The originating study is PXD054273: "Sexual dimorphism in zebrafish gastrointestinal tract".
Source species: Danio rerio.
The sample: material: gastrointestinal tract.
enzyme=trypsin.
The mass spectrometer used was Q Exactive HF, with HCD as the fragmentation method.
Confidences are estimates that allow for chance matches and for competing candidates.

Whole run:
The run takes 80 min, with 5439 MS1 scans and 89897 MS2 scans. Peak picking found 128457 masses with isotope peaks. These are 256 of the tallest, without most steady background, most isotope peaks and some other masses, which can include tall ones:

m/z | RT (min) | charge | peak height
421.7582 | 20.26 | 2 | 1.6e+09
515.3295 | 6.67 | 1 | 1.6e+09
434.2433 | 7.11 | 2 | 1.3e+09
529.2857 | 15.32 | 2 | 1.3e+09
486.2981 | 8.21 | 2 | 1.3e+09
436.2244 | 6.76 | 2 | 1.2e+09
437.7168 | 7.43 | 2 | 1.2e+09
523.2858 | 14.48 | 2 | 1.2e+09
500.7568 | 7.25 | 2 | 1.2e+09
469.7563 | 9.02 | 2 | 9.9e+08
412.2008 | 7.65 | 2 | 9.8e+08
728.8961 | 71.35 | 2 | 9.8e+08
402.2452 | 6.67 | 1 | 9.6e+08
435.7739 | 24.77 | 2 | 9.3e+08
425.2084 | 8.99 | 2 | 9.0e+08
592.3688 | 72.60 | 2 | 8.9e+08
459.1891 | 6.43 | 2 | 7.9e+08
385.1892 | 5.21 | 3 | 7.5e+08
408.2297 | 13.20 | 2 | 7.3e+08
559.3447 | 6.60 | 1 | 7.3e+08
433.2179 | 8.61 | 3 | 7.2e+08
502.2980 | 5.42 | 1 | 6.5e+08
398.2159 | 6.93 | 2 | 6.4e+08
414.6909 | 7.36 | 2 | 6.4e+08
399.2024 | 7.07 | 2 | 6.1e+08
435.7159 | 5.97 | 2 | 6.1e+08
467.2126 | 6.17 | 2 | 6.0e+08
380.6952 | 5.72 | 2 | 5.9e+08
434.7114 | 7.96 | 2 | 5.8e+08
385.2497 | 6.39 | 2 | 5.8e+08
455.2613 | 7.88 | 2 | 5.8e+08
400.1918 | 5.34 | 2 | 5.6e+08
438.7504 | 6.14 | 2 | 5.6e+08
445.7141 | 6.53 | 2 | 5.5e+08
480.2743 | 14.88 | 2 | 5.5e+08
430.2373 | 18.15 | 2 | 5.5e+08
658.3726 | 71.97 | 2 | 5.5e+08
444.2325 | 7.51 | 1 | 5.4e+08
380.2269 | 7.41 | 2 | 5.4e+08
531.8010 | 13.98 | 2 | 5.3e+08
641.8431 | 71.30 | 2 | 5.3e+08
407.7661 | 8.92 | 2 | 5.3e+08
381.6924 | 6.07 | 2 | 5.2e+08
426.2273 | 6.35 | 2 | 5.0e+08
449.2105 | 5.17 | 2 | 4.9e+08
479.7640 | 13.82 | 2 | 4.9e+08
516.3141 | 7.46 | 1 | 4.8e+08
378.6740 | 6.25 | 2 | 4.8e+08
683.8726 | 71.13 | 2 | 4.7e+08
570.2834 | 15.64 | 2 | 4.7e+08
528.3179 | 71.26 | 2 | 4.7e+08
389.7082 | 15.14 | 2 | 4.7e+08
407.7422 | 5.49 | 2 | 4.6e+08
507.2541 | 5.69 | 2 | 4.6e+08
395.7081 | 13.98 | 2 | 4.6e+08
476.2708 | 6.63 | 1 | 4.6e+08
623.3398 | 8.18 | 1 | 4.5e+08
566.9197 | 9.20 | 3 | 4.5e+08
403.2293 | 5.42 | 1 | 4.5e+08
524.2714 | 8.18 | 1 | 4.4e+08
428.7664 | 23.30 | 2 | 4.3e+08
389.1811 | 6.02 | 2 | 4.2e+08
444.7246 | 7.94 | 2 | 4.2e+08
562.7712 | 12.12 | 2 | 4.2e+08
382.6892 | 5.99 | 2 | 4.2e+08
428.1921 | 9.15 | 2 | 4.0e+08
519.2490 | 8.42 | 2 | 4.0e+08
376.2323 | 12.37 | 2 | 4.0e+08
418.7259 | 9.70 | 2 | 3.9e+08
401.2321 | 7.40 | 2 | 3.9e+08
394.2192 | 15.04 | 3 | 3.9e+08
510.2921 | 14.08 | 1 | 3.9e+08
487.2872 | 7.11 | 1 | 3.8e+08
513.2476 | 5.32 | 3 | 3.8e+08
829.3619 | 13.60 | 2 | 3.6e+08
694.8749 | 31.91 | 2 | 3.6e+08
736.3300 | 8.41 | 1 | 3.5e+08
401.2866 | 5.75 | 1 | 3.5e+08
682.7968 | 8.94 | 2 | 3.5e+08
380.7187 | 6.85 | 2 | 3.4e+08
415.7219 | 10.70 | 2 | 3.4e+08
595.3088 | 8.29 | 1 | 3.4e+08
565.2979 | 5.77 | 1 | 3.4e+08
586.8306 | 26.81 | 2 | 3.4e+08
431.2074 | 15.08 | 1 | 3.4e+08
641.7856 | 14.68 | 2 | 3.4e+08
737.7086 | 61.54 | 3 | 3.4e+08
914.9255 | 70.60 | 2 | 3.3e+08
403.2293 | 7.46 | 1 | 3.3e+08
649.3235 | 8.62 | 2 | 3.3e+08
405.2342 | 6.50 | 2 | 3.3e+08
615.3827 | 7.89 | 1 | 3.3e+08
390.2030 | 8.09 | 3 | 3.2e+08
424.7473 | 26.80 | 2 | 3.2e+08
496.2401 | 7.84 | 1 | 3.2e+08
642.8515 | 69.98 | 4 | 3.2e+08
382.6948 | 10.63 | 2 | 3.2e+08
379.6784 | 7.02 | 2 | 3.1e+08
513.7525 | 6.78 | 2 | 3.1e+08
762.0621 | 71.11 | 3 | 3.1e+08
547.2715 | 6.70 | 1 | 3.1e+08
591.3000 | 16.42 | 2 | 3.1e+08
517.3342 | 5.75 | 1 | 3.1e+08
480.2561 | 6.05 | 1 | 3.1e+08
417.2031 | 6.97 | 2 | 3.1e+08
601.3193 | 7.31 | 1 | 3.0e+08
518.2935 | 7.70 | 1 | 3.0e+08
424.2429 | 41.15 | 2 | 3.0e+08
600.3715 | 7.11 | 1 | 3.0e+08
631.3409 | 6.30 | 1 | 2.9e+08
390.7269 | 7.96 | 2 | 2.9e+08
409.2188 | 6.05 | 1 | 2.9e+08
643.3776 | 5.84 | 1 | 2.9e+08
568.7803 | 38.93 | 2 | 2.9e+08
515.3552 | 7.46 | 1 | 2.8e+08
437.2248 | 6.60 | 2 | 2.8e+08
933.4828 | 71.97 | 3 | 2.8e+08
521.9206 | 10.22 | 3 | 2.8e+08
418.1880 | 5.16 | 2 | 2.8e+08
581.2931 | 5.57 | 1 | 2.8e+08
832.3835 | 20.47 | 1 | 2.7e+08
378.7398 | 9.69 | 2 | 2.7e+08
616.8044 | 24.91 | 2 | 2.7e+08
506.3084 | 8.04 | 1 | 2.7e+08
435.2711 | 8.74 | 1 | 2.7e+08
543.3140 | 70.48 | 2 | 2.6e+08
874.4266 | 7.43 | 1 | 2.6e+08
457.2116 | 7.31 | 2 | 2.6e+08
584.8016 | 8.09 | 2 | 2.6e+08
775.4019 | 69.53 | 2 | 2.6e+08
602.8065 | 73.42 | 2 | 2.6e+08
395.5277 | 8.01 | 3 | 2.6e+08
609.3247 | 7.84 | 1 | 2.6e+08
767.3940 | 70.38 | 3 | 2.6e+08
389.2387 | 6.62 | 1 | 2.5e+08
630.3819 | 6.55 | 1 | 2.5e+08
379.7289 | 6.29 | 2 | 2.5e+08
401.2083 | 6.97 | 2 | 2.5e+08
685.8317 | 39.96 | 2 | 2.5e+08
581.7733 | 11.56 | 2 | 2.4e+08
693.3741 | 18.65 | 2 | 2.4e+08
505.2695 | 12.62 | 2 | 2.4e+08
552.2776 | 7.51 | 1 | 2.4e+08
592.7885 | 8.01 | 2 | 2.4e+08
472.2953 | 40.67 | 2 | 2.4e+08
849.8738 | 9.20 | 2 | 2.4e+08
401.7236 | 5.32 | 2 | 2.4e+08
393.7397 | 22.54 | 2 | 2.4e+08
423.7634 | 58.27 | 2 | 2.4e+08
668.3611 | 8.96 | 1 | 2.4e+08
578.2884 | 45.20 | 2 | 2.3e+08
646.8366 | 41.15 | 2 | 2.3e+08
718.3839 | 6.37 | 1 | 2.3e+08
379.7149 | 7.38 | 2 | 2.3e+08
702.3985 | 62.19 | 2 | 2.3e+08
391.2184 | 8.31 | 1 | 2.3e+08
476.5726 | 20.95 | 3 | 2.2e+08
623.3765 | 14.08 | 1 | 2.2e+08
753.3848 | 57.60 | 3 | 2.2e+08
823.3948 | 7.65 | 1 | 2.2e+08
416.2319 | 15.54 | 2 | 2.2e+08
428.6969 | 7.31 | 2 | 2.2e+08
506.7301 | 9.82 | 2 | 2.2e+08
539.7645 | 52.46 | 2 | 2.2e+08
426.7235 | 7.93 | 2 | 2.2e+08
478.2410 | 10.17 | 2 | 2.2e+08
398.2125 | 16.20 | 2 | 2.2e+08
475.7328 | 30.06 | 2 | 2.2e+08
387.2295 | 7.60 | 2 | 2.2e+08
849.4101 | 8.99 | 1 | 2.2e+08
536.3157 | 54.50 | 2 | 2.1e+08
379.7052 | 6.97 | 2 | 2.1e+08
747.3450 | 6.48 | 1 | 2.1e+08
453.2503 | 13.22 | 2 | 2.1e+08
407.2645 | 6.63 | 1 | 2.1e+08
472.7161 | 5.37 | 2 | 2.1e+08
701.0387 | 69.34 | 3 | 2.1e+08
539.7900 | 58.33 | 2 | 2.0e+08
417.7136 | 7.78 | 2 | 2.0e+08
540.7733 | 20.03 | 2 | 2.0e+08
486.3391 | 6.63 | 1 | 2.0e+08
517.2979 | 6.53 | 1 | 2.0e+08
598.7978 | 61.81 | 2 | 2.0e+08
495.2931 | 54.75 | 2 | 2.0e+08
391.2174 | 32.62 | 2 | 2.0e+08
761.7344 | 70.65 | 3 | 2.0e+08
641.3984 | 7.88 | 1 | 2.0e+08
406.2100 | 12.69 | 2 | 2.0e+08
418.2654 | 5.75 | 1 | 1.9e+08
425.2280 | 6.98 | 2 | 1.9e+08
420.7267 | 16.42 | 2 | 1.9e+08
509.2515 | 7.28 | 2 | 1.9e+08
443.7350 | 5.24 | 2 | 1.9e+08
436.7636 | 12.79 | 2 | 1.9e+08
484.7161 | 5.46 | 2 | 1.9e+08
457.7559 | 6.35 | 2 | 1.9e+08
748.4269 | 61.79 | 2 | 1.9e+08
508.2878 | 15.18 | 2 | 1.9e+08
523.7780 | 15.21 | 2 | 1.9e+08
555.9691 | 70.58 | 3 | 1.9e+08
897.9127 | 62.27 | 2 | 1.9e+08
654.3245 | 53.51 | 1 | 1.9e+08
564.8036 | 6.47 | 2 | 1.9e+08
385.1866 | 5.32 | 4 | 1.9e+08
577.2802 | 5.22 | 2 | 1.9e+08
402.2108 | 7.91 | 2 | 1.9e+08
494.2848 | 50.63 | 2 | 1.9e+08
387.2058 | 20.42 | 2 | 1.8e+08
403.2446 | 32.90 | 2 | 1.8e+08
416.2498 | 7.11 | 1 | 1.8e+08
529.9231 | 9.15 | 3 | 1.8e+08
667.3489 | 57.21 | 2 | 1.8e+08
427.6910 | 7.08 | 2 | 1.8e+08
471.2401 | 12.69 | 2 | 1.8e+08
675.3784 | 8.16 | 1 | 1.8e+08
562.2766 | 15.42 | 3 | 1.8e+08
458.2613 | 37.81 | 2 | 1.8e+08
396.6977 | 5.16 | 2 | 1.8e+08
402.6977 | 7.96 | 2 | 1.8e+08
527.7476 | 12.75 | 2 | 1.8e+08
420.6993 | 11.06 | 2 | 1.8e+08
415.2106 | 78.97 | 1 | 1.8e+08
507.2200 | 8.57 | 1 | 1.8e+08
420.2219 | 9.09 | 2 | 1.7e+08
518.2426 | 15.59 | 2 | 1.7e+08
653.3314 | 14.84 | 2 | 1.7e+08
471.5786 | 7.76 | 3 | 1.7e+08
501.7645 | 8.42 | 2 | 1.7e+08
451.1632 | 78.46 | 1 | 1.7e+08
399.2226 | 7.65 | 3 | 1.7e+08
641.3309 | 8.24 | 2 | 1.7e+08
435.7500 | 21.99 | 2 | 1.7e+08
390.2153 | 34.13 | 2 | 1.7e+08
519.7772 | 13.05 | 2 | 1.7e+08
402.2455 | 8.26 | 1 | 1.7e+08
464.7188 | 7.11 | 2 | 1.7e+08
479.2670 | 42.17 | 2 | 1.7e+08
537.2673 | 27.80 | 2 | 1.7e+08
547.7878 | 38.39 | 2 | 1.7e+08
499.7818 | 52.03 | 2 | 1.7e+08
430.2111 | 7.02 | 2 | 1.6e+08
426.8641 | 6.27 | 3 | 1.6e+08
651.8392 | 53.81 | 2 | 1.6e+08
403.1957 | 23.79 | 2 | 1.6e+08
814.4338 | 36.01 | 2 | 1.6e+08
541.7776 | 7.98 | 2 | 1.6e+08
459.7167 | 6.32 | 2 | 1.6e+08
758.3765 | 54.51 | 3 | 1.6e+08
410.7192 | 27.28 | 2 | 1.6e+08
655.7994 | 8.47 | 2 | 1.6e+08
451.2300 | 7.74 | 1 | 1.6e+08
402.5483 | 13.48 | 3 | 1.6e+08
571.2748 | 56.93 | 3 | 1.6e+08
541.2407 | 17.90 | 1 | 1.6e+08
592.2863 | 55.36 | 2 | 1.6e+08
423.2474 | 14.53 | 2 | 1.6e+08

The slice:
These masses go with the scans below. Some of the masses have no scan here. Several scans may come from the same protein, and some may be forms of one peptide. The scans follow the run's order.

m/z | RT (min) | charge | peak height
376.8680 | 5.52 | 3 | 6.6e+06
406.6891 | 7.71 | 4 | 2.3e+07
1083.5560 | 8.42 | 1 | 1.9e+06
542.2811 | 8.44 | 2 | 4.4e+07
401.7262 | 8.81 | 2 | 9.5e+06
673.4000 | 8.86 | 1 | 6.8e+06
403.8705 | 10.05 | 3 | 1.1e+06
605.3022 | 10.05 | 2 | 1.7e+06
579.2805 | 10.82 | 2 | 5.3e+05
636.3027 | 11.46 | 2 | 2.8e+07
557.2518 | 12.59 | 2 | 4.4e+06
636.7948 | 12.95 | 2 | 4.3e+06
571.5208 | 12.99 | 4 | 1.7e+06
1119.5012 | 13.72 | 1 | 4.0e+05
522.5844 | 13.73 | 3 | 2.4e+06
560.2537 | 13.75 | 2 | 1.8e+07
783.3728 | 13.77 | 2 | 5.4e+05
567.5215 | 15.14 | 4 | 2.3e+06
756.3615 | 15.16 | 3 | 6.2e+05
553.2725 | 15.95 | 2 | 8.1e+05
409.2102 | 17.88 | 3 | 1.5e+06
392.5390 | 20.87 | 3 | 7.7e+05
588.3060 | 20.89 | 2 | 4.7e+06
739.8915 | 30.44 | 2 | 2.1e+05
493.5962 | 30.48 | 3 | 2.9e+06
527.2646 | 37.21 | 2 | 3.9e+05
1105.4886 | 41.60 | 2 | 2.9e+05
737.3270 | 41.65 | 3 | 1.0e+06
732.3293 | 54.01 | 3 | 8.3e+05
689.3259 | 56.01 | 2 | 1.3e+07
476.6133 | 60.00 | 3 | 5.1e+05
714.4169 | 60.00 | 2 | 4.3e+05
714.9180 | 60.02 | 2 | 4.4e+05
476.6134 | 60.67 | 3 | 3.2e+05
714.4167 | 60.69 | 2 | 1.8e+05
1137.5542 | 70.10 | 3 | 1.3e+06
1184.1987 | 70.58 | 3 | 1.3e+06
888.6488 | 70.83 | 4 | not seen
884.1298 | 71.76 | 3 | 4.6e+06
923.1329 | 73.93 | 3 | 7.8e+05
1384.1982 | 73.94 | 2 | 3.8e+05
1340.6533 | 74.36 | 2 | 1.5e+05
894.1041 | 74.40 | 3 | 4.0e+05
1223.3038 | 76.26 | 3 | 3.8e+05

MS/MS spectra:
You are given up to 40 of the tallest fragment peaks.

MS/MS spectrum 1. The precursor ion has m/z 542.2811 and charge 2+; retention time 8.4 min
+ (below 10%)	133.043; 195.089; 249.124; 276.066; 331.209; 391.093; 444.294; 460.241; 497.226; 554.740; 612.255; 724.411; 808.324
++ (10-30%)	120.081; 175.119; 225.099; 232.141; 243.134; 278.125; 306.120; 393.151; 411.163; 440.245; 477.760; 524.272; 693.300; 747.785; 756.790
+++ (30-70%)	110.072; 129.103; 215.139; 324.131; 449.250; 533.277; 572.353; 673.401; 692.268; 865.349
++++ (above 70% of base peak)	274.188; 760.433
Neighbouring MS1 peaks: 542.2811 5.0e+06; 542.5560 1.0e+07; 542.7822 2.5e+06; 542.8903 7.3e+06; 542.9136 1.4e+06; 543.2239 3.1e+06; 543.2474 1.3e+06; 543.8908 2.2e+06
Explained peaks: y1 175.119 | y2 232.141 | y3 331.209 | y4 444.294 | y6 572.353 | y7 673.401 | y8 760.433 | y9²⁺ 449.250 | y10²⁺ 477.760 | b3 324.131 | b4 411.163 | y9-H2O²⁺ 440.245 | b3-H2O 306.120 | b4-H2O 393.151 | parent-H2O²⁺ 533.277 | int GH 195.089 | int HS 225.099 | immonium H 110.072
Possible identities:
1) EGHSTGALVGR [confident, 99%]

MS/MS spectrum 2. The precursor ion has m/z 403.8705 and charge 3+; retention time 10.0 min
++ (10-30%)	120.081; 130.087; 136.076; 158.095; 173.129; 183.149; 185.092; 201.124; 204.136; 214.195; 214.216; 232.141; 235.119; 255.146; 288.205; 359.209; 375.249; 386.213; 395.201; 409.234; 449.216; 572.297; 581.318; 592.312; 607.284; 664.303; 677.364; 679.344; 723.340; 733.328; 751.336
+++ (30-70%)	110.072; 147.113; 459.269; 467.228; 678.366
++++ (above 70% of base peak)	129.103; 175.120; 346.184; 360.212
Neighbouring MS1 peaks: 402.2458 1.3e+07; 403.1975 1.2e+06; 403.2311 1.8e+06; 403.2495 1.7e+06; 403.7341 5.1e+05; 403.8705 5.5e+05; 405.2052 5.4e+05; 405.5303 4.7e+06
Explained peaks: y1 175.120 | y2 232.141 | y3 346.184 | y4 459.269 | b5 607.284 | b6 664.303 | b7 751.336 | y1-NH3 158.095 | b7-H2O 733.328 | a7 723.340 | immonium F 120.081
Possible identities:
1) RFTSDGSINGR [confident, 99%]

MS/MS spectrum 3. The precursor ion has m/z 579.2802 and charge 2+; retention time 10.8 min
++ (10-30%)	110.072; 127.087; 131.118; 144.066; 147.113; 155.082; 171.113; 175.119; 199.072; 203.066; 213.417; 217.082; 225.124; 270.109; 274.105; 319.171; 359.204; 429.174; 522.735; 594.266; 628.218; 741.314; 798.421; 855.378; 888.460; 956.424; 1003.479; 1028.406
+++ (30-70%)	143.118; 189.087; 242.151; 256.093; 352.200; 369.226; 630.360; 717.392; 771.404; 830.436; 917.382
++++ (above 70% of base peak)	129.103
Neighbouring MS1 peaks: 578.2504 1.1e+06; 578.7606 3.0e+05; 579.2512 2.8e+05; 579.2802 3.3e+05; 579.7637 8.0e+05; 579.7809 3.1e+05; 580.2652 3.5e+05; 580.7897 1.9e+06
Explained peaks: y1 175.119 | y3 319.171 | y6 630.360 | y7 717.392 | y7²⁺ 359.204 | y9 888.460 | y10 1003.479 | b2 155.082 | b3 270.109 | a2 127.087
Possible identities:
1) GPDGNSPTLSGR [confident, 99%]

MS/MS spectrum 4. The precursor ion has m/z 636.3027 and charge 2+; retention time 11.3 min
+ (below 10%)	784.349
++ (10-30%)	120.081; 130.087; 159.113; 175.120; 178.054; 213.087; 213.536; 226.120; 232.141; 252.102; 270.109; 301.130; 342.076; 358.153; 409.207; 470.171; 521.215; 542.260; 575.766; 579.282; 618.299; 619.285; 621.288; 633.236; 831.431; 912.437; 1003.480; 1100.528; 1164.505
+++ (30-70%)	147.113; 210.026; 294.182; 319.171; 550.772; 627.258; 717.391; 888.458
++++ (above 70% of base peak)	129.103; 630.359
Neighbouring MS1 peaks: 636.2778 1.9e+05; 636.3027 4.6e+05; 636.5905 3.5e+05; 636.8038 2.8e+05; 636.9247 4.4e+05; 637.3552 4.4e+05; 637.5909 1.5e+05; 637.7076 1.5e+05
Compared with scan 3, the neutral mass is about 114.04 Da heavier. Shared peaks include scan 3's y1, y3, y6, y7, y9 and y10.
Explained peaks: y1 175.120 | y2 232.141 | y3 319.171 | y6 630.359 | y7 717.391 | y8 831.431 | y9 888.458 | y10 1003.480 | y11 1100.528 | y11²⁺ 550.772 | y12²⁺ 579.282 | y11-NH3²⁺ 542.260 | b3-NH3 252.102 | int PD 213.087 | int GPD 270.109
Possible identities:
1) NGPDGNSPTLSGR [confident, 99%]

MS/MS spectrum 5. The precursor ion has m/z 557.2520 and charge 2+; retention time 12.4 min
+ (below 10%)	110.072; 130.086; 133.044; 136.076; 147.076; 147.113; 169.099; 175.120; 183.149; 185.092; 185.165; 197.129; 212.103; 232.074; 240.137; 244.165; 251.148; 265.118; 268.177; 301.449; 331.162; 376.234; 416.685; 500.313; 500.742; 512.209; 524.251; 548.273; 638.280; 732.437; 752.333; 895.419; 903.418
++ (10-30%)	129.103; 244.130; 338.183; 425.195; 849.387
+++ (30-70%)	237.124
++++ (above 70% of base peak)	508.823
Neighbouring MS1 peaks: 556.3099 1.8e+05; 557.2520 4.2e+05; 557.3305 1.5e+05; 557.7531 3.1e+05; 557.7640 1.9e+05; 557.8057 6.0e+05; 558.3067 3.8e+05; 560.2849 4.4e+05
Explained peaks: y1 175.120 | y2 338.183 | y4 524.251 | y6 752.333 | y7 849.387 | y7²⁺ 425.195 | b2 265.118 | y7-NH3²⁺ 416.685 | a2 237.124 | int PNNAD 512.209 | immonium Y 136.076
Possible identities:
1) TYPNNADYR [confident, 99%]

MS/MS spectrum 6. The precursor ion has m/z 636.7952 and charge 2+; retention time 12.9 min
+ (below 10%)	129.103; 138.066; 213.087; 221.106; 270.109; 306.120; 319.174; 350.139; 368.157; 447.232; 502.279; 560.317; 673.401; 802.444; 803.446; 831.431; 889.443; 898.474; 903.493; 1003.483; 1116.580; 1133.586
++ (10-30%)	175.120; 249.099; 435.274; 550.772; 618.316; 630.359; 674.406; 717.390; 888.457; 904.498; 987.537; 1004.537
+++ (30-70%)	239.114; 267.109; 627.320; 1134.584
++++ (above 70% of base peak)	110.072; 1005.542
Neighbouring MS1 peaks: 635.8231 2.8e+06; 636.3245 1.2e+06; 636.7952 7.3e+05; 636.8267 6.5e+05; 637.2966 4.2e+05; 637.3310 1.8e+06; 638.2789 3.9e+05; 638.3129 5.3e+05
Against scan 4, the neutral mass is about 0.99 Da heavier. The peaks in common include scan 4's y1, y3, y6, y7, y8, y9, y10 and y11²⁺.
Explained peaks: y1 175.120 | y3 319.174 | y6 630.359 | y7 717.390 | y8 831.431 | y9 888.457 | y10 1003.483 | y11²⁺ 550.772 | b3 270.109
Possible identities:
1) N[Deamidated]GPDGNSPTLSGR [confident, 98%]

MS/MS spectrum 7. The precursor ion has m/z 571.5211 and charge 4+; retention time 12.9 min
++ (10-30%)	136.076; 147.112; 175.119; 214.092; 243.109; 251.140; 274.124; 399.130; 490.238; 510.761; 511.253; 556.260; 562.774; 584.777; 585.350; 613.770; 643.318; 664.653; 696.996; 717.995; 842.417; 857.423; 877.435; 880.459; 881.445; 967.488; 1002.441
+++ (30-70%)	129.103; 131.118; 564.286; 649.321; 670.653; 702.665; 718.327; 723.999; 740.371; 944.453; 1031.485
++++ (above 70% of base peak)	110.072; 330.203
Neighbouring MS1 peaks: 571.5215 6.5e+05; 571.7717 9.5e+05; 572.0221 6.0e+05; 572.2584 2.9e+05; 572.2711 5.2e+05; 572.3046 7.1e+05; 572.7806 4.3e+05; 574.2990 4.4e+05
Explained peaks: y1 175.119 | y7 857.423 | y8 944.453 | y9 1031.485 | y10²⁺ 584.777 | y18³⁺ 670.653 | y19³⁺ 723.999 | b2 274.124 | y8-CH4SO 880.459 | y9-CH4SO 967.488 | immonium H 110.072 | immonium Y 136.076
Possible identities:
1) LC[Carbamidomethyl]GNTRPSTQHSSGTTM[Oxidation]YLR [probable, 90%]

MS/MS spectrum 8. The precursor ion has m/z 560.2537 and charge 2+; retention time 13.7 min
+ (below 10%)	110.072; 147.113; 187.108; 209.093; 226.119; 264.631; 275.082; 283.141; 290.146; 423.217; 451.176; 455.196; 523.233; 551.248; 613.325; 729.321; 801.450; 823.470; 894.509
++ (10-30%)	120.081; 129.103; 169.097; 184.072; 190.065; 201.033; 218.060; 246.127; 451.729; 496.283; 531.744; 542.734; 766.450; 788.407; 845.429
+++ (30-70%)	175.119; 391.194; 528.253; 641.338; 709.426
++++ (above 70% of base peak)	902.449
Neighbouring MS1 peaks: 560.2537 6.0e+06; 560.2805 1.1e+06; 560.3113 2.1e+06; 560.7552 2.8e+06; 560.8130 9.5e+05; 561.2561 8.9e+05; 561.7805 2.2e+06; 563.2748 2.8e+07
Explained peaks: y1 175.119 | y2 290.146 | y3 391.194 | y4 528.253 | y5 641.338 | y6 788.407 | y7 845.429 | y7²⁺ 423.217 | y8 902.449 | y8²⁺ 451.729 | y9²⁺ 531.744 | b2 218.060 | b3 275.082 | b7 729.321 | y9-NH3²⁺ 523.233 | a2 190.065 | parent-H2O²⁺ 551.248 | immonium H 110.072 | immonium F 120.081
Possible identities:
1) GC[Carbamidomethyl]GGFLHTDR [confident, 99%]

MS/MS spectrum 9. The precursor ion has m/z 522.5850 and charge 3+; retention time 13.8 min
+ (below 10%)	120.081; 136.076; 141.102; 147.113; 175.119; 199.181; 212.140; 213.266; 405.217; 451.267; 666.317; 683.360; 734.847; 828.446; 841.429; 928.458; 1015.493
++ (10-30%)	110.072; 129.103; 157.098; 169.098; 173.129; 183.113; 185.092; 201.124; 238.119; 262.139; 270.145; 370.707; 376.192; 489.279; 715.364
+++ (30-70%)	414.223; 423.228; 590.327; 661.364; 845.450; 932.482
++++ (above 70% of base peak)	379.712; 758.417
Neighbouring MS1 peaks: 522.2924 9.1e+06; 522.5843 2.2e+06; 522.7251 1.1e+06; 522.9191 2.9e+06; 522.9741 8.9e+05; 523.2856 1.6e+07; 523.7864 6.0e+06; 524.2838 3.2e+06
Explained peaks: y1 175.119 | y3 451.267 | y5 683.360 | y7 841.429 | y8 928.458 | y9 1015.493 | y13²⁺ 734.847 | b2 185.092 | a2 157.098 | immonium H 110.072 | immonium Y 136.076
Possible identities:
1) PSTQHSSGTTMYLR [probable, 90%]

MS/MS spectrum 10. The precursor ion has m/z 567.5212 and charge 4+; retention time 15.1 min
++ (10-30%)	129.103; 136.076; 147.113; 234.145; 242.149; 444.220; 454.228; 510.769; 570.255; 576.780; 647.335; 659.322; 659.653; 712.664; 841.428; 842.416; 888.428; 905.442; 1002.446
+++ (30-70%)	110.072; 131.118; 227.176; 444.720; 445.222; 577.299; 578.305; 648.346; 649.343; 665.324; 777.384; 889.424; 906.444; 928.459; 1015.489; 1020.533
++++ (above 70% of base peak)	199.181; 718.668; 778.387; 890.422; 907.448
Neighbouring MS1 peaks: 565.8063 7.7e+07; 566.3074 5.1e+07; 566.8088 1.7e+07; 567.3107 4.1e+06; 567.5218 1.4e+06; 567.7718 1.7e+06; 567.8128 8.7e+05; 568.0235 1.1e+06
Relative to scan 7, this peptide measures about 16.00 Da lighter. Shifted by that mass, divided by the ion's charge: that scan's y7 to 841.428, y8 to 928.459, y9 to 1015.489, y10²⁺ to 576.780, y18³⁺ to 665.324.
Explained peaks: y7 841.428 | y8 928.459 | y9 1015.489 | y10²⁺ 576.780 | y18³⁺ 665.324 | y19³⁺ 718.668 | immonium H 110.072 | immonium Y 136.076
Possible identities:
1) LC[Carbamidomethyl]GNTRPSTQHSSGTTMYLR [probable, 90%]

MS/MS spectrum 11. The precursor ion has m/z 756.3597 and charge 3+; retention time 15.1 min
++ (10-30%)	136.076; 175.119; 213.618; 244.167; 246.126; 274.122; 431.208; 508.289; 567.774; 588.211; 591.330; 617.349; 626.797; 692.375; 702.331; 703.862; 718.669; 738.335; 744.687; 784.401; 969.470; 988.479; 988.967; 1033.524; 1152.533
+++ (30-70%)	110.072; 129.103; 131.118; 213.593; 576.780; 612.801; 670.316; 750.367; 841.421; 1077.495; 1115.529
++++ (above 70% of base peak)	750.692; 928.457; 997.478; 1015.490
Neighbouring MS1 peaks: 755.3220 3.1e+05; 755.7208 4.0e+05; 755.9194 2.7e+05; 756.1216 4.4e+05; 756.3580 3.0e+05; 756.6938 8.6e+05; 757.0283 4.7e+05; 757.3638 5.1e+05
Same neutral mass as scan 10, at another charge and at about the same time. Recurring here: that scan's y7, y8, y9, y10²⁺ and y19³⁺.
Explained peaks: y1 175.119 | y6 784.401 | y7 841.421 | y8 928.457 | y9 1015.490 | y10²⁺ 576.780 | y18²⁺ 997.478 | y19²⁺ 1077.495 | y19³⁺ 718.669 | b2 274.122 | b6 702.331 | b10 1115.529 | b11²⁺ 626.797 | b12²⁺ 670.316 | y10-H2O²⁺ 567.774 | y18-H2O²⁺ 988.479 | y18-NH3²⁺ 988.967 | a2 246.126 | parent-NH3³⁺ 750.692 | immonium H 110.072 | immonium Y 136.076
Possible identities:
1) LC[Carbamidomethyl]GNTRPSTQHSSGTTMYLR [probable, 90%]

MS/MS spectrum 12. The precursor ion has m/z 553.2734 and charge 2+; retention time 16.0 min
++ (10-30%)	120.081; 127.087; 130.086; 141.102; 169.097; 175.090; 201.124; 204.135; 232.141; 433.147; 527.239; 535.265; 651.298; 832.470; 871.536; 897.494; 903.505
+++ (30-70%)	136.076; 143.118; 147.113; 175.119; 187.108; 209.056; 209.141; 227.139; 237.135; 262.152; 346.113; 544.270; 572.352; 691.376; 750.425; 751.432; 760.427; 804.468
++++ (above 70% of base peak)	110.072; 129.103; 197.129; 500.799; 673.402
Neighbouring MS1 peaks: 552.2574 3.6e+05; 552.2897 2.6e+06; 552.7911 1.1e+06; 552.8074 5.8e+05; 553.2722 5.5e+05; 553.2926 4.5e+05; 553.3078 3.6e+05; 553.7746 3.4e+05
Relative to scan 1, this peptide measures about 21.98 Da heavier. The peaks in common include scan 1's y1, y2, y6, y7 and y8. Shifted by that mass: that scan's b3 to 346.113, b4 to 433.147.
Explained peaks: y1 175.119 | y2 232.141 | y6 572.352 | y7 673.402 | y8 760.427 | y9 897.494 | b2 209.056 | b3 346.113 | b4 433.147 | parent-H2O²⁺ 544.270 | immonium H 110.072
Possible identities:
1) EGHSTGALVGR plus a sodium ion in place of a proton (+21.982 Da), site not determined [probable, 90%]

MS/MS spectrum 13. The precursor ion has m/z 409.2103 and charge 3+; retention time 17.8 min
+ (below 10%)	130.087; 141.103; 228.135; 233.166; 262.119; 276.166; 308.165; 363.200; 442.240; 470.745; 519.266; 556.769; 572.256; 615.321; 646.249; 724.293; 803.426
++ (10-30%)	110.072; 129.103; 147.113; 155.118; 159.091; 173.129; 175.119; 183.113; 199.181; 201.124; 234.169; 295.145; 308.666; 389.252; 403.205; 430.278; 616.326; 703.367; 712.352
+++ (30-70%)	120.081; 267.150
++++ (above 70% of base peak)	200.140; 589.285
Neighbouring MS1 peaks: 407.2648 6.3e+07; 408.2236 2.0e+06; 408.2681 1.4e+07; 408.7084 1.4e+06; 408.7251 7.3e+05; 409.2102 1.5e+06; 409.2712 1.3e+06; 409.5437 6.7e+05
Explained peaks: y1 175.119 | y2 276.166 | y3 389.252 | y7 803.426 | y8²⁺ 470.745 | y10²⁺ 556.769 | b7 724.293 | parent-H2O³⁺ 403.205 | immonium H 110.072
Possible identities:
1) LGDHN[Deamidated]GELLTR [probable, 85%]

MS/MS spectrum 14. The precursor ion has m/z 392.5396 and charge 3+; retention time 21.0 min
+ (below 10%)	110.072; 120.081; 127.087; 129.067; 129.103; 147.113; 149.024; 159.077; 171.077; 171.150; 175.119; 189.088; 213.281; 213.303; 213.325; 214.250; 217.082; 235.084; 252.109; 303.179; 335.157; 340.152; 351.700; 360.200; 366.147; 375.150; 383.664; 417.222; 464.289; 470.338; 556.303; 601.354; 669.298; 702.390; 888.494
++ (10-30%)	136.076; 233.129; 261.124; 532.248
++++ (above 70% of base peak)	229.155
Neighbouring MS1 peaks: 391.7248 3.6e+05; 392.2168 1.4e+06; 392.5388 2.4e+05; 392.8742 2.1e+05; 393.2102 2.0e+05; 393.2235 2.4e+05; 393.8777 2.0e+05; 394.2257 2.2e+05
Explained peaks: y1 147.113 | y4 464.289 | y5 601.354 | y6 702.390 | y6²⁺ 351.700 | y8 888.494 | b2 217.082 | b4 375.150 | y1-H2O 129.103 | a2 189.088 | immonium H 110.072 | immonium F 120.081
Possible identities:
1) TDASVTHIGFK [probable, 90%]

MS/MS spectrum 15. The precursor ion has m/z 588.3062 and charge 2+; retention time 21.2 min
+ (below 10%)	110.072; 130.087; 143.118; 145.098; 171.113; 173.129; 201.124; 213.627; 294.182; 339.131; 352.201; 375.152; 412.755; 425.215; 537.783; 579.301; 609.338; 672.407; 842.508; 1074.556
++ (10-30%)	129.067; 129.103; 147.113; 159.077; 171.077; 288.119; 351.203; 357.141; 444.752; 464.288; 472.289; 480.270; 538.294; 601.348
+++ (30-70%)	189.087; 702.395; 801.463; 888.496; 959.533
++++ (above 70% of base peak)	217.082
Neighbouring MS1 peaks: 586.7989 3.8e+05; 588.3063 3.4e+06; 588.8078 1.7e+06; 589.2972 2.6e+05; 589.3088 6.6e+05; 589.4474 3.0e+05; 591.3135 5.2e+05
Same neutral mass as scan 14, in a different charge state and at about the same time. The peaks in common include that scan's b2, b4, y1, y4, y5, y6 and y8.
Explained peaks: y1 147.113 | y2 294.182 | y3 351.203 | y4 464.288 | y5 601.348 | y6 702.395 | y7 801.463 | y8 888.496 | y8²⁺ 444.752 | y9 959.533 | y9²⁺ 480.270 | y10 1074.556 | y10²⁺ 537.783 | b2 217.082 | b3 288.119 | b4 375.152 | y1-H2O 129.103 | y1-NH3 130.087 | b4-H2O 357.141 | a2 189.087 | parent-H2O²⁺ 579.301 | int IG-CO 143.118 | int AS 159.077 | int IG 171.113 | int VT-CO 173.129 | int VT 201.124 | int THI 352.201 | int SVTH 425.215 | immonium H 110.072
Possible identities:
1) TDASVTHIGFK [confident, 99%]

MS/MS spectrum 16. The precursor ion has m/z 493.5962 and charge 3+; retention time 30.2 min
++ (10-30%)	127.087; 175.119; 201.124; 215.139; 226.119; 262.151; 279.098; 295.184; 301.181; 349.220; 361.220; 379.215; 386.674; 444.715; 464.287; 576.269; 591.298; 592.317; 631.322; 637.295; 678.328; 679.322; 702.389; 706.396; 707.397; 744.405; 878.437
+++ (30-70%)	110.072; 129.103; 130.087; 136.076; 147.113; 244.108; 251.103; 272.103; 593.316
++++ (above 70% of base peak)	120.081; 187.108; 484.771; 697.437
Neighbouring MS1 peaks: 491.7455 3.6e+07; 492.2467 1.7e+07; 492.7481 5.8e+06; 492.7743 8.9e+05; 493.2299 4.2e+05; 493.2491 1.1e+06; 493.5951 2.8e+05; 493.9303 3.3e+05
Against scan 15, the neutral mass is about 303.17 Da heavier. Recurring here: scan 15's y1, y4 and y6. Shifted by that mass: scan 15's b3 to 591.298 (b5 here), b4 to 678.328 (b6 here).
Explained peaks: y1 147.113 | y4 464.287 | y5²⁺ 301.181 | y6 702.389 | b5 591.298 | b6 678.328 | b8 878.437 | y1-H2O 129.103 | y1-NH3 130.087 | immonium H 110.072 | immonium F 120.081
Possible identities:
1) FRTDASVTHIGFK [confident, 99%]

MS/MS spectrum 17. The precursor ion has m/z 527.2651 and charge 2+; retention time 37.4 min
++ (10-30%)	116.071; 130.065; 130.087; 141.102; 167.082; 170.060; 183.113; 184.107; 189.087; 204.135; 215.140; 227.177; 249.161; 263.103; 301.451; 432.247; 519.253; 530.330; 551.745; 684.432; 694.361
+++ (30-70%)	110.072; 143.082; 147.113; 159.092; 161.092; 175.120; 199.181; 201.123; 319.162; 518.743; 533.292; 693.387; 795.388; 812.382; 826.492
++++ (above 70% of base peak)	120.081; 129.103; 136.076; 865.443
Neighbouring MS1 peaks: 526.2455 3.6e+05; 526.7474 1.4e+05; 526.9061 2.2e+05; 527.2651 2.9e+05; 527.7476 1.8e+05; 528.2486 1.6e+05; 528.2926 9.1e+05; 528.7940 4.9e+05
Explained peaks: y1 175.120 | y4 530.330 | y5 693.387 | y7 865.443 | b2 189.087 | a2 161.092 | immonium Y 136.076
Possible identities:
1) STGDYLELR [confident, 98%]

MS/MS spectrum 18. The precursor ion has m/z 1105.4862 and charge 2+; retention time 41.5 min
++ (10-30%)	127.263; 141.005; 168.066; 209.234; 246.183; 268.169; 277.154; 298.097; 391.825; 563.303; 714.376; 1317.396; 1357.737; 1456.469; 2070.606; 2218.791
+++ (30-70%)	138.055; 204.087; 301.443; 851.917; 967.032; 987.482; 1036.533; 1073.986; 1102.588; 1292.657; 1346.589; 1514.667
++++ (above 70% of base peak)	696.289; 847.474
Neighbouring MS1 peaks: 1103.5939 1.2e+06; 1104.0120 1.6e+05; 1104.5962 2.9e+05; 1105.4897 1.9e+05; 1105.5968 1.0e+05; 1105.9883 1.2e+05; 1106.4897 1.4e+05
Explained peaks: y2 246.183 | y6 714.376 | y9 987.482 | y12 1346.589 | y14 1514.667 | b2 298.097 | b6 696.289
Possible identities:
1) HC[Carbamidomethyl]GNNLPAPM[Oxidation]DTGDSFAYVK [probable, 90%]

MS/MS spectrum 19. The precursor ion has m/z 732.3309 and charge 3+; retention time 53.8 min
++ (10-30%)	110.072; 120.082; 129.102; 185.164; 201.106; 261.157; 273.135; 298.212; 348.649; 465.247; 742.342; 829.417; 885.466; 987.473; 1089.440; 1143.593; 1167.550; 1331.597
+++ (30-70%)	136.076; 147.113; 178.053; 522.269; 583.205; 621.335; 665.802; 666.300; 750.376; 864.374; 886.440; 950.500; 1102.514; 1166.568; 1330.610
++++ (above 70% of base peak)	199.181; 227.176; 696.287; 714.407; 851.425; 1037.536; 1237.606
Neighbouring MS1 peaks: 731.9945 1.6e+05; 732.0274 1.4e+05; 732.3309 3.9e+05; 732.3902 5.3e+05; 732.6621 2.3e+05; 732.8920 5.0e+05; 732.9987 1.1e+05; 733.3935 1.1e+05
Explained peaks: y1 147.113 | y7 829.417 | y8 886.440 | y9 987.473 | y10 1102.514 | y12 1330.610 | y12²⁺ 665.802 | b5 583.205 | b6 696.287 | b6²⁺ 348.649 | b8 864.374 | y1-H2O 129.102 | immonium H 110.072 | immonium F 120.082 | immonium Y 136.076 | y12²⁺ 13C 666.300
Possible identities:
1) HC[Carbamidomethyl]GNNLPAPMDTGDSFAYVK isolated at M+1 [probable, 90%]

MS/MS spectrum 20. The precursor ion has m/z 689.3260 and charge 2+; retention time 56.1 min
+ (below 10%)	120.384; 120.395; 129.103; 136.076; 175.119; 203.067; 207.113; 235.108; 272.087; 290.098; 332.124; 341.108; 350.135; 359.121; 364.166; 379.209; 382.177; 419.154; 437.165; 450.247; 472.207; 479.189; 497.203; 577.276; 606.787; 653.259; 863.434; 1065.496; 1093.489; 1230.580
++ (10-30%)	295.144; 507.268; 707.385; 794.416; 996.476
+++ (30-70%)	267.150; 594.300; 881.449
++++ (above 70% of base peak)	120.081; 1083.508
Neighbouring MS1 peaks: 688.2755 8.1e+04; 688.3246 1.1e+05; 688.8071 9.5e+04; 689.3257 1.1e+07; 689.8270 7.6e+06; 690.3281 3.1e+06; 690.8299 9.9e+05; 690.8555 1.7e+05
Explained peaks: y1 175.119 | y3 379.209 | y4 450.247 | y5 507.268 | y6 594.300 | y7 707.385 | y8 794.416 | y9 881.449 | y10 996.476 | y11 1083.508 | y12 1230.580 | b2 295.144 | b3 382.177 | b4 497.203 | y6-NH3 577.276 | y9-H2O 863.434 | y11-H2O 1065.496 | y12-H2O²⁺ 606.787 | b3-H2O 364.166 | b4-H2O 479.189 | b6-H2O 653.259 | a2 267.150 | int SD 203.067 | int FS-CO 207.113 | int FS 235.108 | int SDS-H2O 272.087 | int SDS 290.098 | int FSD-H2O 332.124 | int FSD 350.135 | int FSDS 437.165 | immonium F 120.081
Possible identities:
1) FFSDSSISGAGFR [confident, 99%]

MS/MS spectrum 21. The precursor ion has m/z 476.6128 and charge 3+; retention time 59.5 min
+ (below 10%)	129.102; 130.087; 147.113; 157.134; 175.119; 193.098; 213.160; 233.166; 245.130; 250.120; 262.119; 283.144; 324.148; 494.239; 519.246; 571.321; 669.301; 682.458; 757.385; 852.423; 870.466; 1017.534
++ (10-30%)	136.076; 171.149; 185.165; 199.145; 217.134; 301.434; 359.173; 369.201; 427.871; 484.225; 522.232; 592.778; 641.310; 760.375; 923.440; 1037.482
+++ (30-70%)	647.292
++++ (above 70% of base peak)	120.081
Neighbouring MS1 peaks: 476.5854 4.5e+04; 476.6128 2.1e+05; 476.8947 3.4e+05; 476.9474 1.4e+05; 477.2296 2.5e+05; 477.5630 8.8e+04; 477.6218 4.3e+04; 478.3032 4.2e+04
Explained peaks: y1 147.113 | y5 571.321 | y7 757.385 | y8 870.466 | y9 1017.534 | b2 213.160 | y1-H2O 129.102 | y1-NH3 130.087 | a2 185.165 | immonium F 120.081
Possible identities:
1) LVVVFLADHTVSK [confident, 99%]

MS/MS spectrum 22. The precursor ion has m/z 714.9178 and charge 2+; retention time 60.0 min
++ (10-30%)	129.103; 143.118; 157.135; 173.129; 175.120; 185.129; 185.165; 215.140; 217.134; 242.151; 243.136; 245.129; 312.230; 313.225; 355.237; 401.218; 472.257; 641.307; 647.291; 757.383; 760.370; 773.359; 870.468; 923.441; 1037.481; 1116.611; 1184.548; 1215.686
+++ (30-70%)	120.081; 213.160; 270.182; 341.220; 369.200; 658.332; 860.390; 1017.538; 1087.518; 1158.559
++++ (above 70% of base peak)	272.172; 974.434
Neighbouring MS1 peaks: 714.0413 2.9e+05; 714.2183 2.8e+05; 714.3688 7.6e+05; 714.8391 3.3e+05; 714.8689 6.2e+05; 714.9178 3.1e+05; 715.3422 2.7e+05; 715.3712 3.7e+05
Explained peaks: y7 757.383 | y8 870.468 | y9 1017.538 | y10 1116.611 | y11 1215.686 | b2 213.160 | b3 312.230 | y1-H2O 129.103 | a2 185.165 | immonium F 120.081
Possible identities:
1) LVVVFLADHTVSK isolated at M+1 [probable, 85%]

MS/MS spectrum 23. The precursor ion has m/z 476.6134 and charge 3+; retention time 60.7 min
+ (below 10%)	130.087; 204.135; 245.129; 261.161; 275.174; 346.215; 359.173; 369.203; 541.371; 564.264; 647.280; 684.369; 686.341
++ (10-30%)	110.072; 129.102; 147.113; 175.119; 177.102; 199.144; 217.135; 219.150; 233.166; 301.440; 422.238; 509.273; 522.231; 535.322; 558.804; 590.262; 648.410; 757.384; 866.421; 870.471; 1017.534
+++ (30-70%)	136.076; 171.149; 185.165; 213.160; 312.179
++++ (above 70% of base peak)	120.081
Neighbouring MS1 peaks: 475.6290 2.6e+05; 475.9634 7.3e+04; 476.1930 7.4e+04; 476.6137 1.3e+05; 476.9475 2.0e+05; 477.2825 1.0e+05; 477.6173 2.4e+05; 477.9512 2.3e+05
The same precursor as scan 21. Shared peaks include that scan's b2, y1, y7, y8 and y9.
Explained peaks: y1 147.113 | y6 686.341 | y7 757.384 | y8 870.471 | y9 1017.534 | y9²⁺ 509.273 | y10²⁺ 558.804 | b2 213.160 | y1-H2O 129.102 | y1-NH3 130.087 | a2 185.165 | int VV-CO 171.149 | int VV 199.144 | int FL-CO 233.166 | int FL 261.161 | int VVF 346.215 | immonium H 110.072 | immonium F 120.081
Possible identities:
1) LVVVFLADHTVSK [confident, 99%]

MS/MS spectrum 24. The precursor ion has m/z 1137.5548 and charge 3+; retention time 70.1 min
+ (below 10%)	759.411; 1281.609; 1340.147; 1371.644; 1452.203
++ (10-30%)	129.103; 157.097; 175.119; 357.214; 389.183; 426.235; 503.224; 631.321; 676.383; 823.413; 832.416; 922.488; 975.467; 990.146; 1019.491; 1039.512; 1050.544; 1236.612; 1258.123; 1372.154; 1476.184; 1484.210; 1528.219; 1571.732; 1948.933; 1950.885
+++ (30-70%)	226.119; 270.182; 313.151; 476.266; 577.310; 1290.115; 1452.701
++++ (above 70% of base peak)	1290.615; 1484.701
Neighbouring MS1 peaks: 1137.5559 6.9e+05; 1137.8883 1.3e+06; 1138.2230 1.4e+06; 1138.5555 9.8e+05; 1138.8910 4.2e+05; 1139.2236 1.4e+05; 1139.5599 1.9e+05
Explained peaks: y1 175.119 | y4 476.266 | y5 577.310 | y6 676.383 | y7 823.413 | y8 922.488 | y9 1050.544 | y10 1236.612 | y16 1948.933 | y21²⁺ 1290.115 | y22²⁺ 1371.644 | y24²⁺ 1484.210 | b2 157.097 | b3 270.182 | b4 357.214 | b8 832.416 | y21-CH4SO²⁺ 1258.123 | y21-NH3²⁺ 1281.609 | y24-CH4SO²⁺ 1452.203 | b5-H2O 426.235 | b10-H2O 1039.512 | a2 129.103 | int PQ 226.119 | int SPQ 313.151 | int PQY 389.183 | int YPQN 503.224 | int PQNYK 631.321 | y21²⁺ 13C 1290.615 | y22²⁺ 13C 1372.154 | y24-CH4SO²⁺ 13C 1452.701 | y24²⁺ 13C 1484.701
Possible identities:
1) GVLSSPQYPQNYKPNLNC[Carbamidomethyl]NWQVM[Oxidation]VTPGFR [confident, 99%]

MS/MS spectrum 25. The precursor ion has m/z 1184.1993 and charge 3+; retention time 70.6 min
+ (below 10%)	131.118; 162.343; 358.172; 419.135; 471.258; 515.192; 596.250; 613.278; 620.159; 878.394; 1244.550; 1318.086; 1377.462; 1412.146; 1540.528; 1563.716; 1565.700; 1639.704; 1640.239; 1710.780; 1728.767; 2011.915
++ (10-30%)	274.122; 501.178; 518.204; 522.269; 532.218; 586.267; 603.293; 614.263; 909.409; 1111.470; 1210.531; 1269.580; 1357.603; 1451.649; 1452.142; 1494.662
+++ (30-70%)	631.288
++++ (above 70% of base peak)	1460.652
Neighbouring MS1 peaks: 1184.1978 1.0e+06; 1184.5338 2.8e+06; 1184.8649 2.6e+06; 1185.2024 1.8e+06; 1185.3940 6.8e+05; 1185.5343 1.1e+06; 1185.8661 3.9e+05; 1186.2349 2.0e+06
Explained peaks: y5 522.269 | y9 909.409 | y11 1111.470 | y12 1210.531 | y13 1357.603 | y14 1494.662 | y15 1565.700 | y16 1728.767 | y23²⁺ 1244.550 | y24²⁺ 1318.086 | y26²⁺ 1412.146 | y27²⁺ 1460.652 | b2 274.122 | b5 532.218 | b6 631.288 | y16-H2O 1710.780 | y27-H2O²⁺ 1451.649 | y27-NH3²⁺ 1452.142 | b5-NH3 515.192 | b6-H2O 613.278 | b6-NH3 614.263 | a6 603.293 | int GSNV 358.172 | int C[Carbamidomethyl]GSN 419.135
Possible identities:
1) LC[Carbamidomethyl]GSNVPSTFQTTDNSLYAHFVSDGSNEGNGFK [probable, 90%]

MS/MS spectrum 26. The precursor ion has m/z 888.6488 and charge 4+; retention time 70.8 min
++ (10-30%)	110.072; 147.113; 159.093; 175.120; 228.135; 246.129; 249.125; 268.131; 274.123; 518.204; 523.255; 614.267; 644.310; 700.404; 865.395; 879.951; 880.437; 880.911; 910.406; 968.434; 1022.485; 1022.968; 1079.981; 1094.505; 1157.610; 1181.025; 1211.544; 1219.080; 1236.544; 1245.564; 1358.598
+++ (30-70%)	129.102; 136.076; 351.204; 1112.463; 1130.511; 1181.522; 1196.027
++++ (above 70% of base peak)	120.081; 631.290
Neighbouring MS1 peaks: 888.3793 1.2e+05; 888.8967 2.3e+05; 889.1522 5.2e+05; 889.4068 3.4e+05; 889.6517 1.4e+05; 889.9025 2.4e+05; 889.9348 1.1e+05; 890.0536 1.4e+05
Against scan 25, the neutral mass is about 0.99 Da heavier. Shared peaks include that scan's b2 and b6. Shifted by that mass: that scan's y5 to 523.255, y9 to 910.406, y11 to 1112.463, y12 to 1211.544, y13 to 1358.598.
Explained peaks: y1 147.113 | y3 351.204 | y5 523.255 | y9 910.406 | y11 1112.463 | y12 1211.544 | y13 1358.598 | y16²⁺ 865.395 | y20²⁺ 1079.981 | y21²⁺ 1130.511 | y22²⁺ 1181.025 | b2 274.123 | b6 631.290 | y1-H2O 129.102 | y23-NH3²⁺ 1236.544 | b6-NH3 614.267 | a2 246.129 | int TF 249.125 | immonium H 110.072 | immonium F 120.081 | immonium Y 136.076 | y22²⁺ 13C 1181.522
Possible identities:
1) LC[Carbamidomethyl]GSNVPSTFQTTDNSLYAHFVSDGSNEGN[Deamidated]GFK [probable, 85%]

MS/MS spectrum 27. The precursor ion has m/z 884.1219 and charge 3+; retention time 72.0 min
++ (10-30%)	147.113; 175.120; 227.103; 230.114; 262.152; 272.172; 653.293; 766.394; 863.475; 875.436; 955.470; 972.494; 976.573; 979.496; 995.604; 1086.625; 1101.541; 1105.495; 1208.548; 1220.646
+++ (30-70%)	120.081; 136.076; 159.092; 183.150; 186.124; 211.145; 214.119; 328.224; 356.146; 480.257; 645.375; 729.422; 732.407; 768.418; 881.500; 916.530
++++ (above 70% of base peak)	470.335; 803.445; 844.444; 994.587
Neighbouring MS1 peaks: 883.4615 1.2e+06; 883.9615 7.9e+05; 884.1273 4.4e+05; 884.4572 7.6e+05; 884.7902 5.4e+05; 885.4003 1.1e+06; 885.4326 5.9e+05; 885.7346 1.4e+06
Explained peaks: y1 175.120 | y2 272.172 | y5 645.375 | y6 732.407 | y7 803.445 | y8 916.530 | b10 1105.495 | immonium F 120.081 | immonium Y 136.076
Possible identities:
1) AVFSHLYGN[Deamidated]DITGSTGLIASPLYPR [likely, 80%]

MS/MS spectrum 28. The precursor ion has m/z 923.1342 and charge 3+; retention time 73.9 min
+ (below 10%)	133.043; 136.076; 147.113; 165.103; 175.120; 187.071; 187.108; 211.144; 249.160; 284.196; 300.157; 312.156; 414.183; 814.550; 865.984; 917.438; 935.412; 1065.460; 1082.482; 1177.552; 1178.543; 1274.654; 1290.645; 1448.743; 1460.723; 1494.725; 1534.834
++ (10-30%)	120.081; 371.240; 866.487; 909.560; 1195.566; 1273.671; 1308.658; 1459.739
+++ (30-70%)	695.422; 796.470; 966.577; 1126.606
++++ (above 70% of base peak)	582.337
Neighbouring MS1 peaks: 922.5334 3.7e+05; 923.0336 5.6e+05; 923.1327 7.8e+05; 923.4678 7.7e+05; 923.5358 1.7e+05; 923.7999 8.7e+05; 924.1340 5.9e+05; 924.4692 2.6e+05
Explained peaks: y1 175.120 | y3 371.240 | y5 582.337 | y6 695.422 | y7 796.470 | y8 909.560 | y9 966.577 | y10 1126.606 | y11 1273.671 | y13 1459.739 | b9 935.412 | b10 1082.482 | b11 1195.566 | b12 1308.658 | b14 1494.725 | b10-NH3 1065.460 | b11-H2O 1177.552 | b11-NH3 1178.543 | b12-H2O 1290.645 | a2 249.160 | int GE 187.071 | int LP 211.144 | int LLG 284.196 | int LGE 300.157 | immonium F 120.081 | immonium C(cam) 133.043 | immonium Y 136.076
Possible identities:
1) IYDGPSTNSFLLGEFC[Carbamidomethyl]GLTLPNPVR [confident, 99%]

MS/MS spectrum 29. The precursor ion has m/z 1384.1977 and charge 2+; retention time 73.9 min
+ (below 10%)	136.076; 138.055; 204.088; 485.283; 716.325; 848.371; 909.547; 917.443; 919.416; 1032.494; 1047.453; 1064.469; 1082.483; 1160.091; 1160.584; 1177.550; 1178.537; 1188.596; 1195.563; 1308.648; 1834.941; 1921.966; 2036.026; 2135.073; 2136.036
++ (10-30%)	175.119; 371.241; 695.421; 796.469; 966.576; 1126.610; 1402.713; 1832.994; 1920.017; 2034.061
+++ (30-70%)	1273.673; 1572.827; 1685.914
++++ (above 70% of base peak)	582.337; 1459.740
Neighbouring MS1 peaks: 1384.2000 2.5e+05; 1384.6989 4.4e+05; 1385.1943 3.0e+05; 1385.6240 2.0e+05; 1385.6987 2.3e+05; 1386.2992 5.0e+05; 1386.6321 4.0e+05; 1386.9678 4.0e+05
Same neutral mass as scan 28, at another charge and at about the same time. The peaks in common include that scan's y5, y6, y7, y8, y9, y10, y11 and y13.
Explained peaks: y1 175.119 | y3 371.241 | y4 485.283 | y5 582.337 | y6 695.421 | y7 796.469 | y8 909.547 | y9 966.576 | y10 1126.610 | y11 1273.673 | y12 1402.713 | y13 1459.740 | y14 1572.827 | y15 1685.914 | y16 1832.994 | y17 1920.017 | y18 2034.061 | y19 2135.073 | y21²⁺ 1160.091 | y22²⁺ 1188.596 | b8 848.371 | b10 1082.483 | b11 1195.563 | b12 1308.648 | b7-H2O 716.325 | b10-H2O 1064.469 | b11-H2O 1177.550 | b11-NH3 1178.537 | immonium Y 136.076 | y21²⁺ 13C 1160.584
Possible identities:
1) IYDGPSTNSFLLGEFC[Carbamidomethyl]GLTLPNPVR [confident, 99%]

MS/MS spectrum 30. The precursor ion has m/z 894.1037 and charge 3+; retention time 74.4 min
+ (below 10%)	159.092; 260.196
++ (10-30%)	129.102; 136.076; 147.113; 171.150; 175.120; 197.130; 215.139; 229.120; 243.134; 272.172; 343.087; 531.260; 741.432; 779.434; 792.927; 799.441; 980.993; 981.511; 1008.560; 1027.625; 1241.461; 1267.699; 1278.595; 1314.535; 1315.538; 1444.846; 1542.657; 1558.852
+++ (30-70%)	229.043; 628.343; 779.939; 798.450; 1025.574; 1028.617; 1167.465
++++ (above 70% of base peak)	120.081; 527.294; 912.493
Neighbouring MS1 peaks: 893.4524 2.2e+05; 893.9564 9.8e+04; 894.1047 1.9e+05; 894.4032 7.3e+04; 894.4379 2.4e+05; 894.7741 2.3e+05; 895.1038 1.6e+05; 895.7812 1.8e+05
Explained peaks: y1 175.120 | y2 272.172 | y5 527.294 | y6 628.343 | y7 741.432 | y8 798.450 | y9 912.493 | y10 1025.574 | y12 1267.699 | b2 243.134 | b10 1167.465 | b11 1314.535 | b13 1542.657 | y10-NH3 1008.560 | a2 215.139 | int VE 229.120 | immonium F 120.081 | b11 13C 1315.538
Possible identities:
1) LEDQSTC[Carbamidomethyl]AFDFVEILNGLTPSAPR [confident, 99%]

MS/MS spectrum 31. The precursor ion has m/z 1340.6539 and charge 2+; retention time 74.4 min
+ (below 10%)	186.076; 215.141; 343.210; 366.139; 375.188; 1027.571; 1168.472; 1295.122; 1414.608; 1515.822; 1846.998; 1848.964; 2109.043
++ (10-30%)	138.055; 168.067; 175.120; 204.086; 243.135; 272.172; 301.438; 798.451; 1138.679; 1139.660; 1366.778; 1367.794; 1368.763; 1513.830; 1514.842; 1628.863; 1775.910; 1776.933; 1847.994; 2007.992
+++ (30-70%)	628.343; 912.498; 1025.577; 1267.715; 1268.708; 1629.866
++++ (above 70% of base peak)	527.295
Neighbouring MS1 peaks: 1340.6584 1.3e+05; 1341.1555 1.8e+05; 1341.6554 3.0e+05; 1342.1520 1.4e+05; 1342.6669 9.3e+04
The same neutral mass as scan 30, in a different charge state and at about the same time. Shared peaks include that scan's y1, y2, y5, y6, y8, y9, y10 and y12.
Explained peaks: y1 175.120 | y2 272.172 | y3 343.210 | y5 527.295 | y6 628.343 | y8 798.451 | y9 912.498 | y10 1025.577 | y11 1138.679 | y12 1267.715 | y13 1366.778 | y14 1513.830 | y15 1628.863 | y16 1775.910 | y17 1846.998 | b2 243.135 | a2 215.141 | y12 13C 1268.708 | y15 13C 1629.866
Possible identities:
1) LEDQSTC[Carbamidomethyl]AFDFVEILNGLTPSAPR [confident, 99%]

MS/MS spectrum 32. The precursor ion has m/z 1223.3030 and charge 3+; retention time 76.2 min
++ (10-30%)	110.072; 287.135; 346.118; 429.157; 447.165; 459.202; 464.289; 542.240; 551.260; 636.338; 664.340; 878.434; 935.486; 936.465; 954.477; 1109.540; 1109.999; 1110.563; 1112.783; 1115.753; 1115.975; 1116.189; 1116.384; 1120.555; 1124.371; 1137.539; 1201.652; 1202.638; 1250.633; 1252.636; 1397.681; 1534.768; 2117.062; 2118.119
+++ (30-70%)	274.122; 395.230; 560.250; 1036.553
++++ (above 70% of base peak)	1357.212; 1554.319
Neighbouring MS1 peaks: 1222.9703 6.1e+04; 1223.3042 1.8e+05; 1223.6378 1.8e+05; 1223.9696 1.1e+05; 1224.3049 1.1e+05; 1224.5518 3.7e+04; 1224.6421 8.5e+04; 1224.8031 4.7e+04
Explained peaks: y4 464.289 | y6 636.338 | y9 935.486 | y11 1137.539 | y12 1250.633 | y13 1397.681 | y14 1534.768 | y19 2117.062 | y25²⁺ 1357.212 | y29²⁺ 1554.319 | b2 274.122 | b4 459.202 | b5 560.250 | b9 954.477 | b5-H2O 542.240 | b9-H2O 936.465 | int GQT 287.135 | int C[Carbamidomethyl]GQ 346.118 | int PPSI 395.230 | int C[Carbamidomethyl]GQT 447.165 | immonium H 110.072
Possible identities:
1) LC[Carbamidomethyl]GQTPPSIPIVVSTPSLWVHFLSDEAVGDLGFK isolated at M+1 [probable, 90%]

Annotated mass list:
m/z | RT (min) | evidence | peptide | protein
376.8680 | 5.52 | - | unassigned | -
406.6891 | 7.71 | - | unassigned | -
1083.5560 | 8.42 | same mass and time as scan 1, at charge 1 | EGHSTGALVGR | cubn
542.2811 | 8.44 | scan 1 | EGHSTGALVGR | cubn
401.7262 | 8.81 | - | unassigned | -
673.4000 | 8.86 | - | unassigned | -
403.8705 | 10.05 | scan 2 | RFTSDGSINGR | cubn
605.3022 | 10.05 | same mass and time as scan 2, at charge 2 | RFTSDGSINGR | cubn
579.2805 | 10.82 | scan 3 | GPDGNSPTLSGR | cubn
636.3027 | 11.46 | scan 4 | NGPDGNSPTLSGR | cubn
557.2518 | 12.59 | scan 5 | TYPNNADYR | cubn
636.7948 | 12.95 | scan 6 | N[Deamidated]GPDGNSPTLSGR | cubn
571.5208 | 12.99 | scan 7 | LC[Carbamidomethyl]GNTRPSTQHSSGTTM[Oxidation]YLR | cubn
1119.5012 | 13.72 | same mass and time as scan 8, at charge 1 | GC[Carbamidomethyl]GGFLHTDR | cubn
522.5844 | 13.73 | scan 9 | PSTQHSSGTTMYLR | cubn
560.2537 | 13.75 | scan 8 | GC[Carbamidomethyl]GGFLHTDR | cubn
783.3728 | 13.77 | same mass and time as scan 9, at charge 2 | PSTQHSSGTTMYLR | cubn
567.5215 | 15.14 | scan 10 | LC[Carbamidomethyl]GNTRPSTQHSSGTTMYLR | cubn
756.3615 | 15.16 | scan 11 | LC[Carbamidomethyl]GNTRPSTQHSSGTTMYLR | cubn
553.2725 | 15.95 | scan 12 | EGHSTGALVGR plus a sodium ion in place of a proton (+21.982 Da), site not determined | cubn
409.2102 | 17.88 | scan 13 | LGDHN[Deamidated]GELLTR | cubn
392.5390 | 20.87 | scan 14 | TDASVTHIGFK | cubn
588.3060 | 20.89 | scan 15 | TDASVTHIGFK | cubn
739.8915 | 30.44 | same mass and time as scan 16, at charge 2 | FRTDASVTHIGFK | cubn
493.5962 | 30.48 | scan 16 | FRTDASVTHIGFK | cubn
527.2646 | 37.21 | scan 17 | STGDYLELR | cubn
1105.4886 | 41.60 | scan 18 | HC[Carbamidomethyl]GNNLPAPM[Oxidation]DTGDSFAYVK | cubn
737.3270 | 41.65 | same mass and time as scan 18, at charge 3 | HC[Carbamidomethyl]GNNLPAPM[Oxidation]DTGDSFAYVK | cubn
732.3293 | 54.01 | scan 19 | HC[Carbamidomethyl]GNNLPAPMDTGDSFAYVK isolated at M+1 | cubn
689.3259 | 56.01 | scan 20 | FFSDSSISGAGFR | cubn
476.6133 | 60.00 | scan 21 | LVVVFLADHTVSK | cubn
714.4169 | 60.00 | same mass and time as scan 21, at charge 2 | LVVVFLADHTVSK | cubn
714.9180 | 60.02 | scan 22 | LVVVFLADHTVSK isolated at M+1 | cubn
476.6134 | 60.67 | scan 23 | LVVVFLADHTVSK | cubn
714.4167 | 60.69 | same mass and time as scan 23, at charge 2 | LVVVFLADHTVSK | cubn
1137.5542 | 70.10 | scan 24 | GVLSSPQYPQNYKPNLNC[Carbamidomethyl]NWQVM[Oxidation]VTPGFR | cubn
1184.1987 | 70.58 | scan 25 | LC[Carbamidomethyl]GSNVPSTFQTTDNSLYAHFVSDGSNEGNGFK | cubn
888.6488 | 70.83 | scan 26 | LC[Carbamidomethyl]GSNVPSTFQTTDNSLYAHFVSDGSNEGN[Deamidated]GFK | cubn
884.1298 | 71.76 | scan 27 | AVFSHLYGN[Deamidated]DITGSTGLIASPLYPR (uncertain) | cubn, if the peptide is right
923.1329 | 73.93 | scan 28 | IYDGPSTNSFLLGEFC[Carbamidomethyl]GLTLPNPVR | cubn
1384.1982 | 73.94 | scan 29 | IYDGPSTNSFLLGEFC[Carbamidomethyl]GLTLPNPVR | cubn
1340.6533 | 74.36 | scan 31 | LEDQSTC[Carbamidomethyl]AFDFVEILNGLTPSAPR | cubn
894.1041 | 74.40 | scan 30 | LEDQSTC[Carbamidomethyl]AFDFVEILNGLTPSAPR | cubn
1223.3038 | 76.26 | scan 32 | LC[Carbamidomethyl]GQTPPSIPIVVSTPSLWVHFLSDEAVGDLGFK isolated at M+1 | cubn

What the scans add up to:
- Scans 1, 2, 3, 4, 5, 6, 7, 8, 9, 10, 11, 12, 13, 14, 15, 16, 17, 18, 19, 20, 21, 22, 23, 24, 25, 26, 28, 29, 30, 31 and 32: 20 peptides of Cubilin (cubn, A0A8M9PME6). These scans cover residues 1817-1827, 1849-1861, 1887-1895, 1928-1952, 2088-2098, 2107-2145, 2164-2218, 2307-2339, 2421-2440, 2510-2533, 2645-2689 and 2787-2799 of its 3626 residues. Scan 27 may belong here too.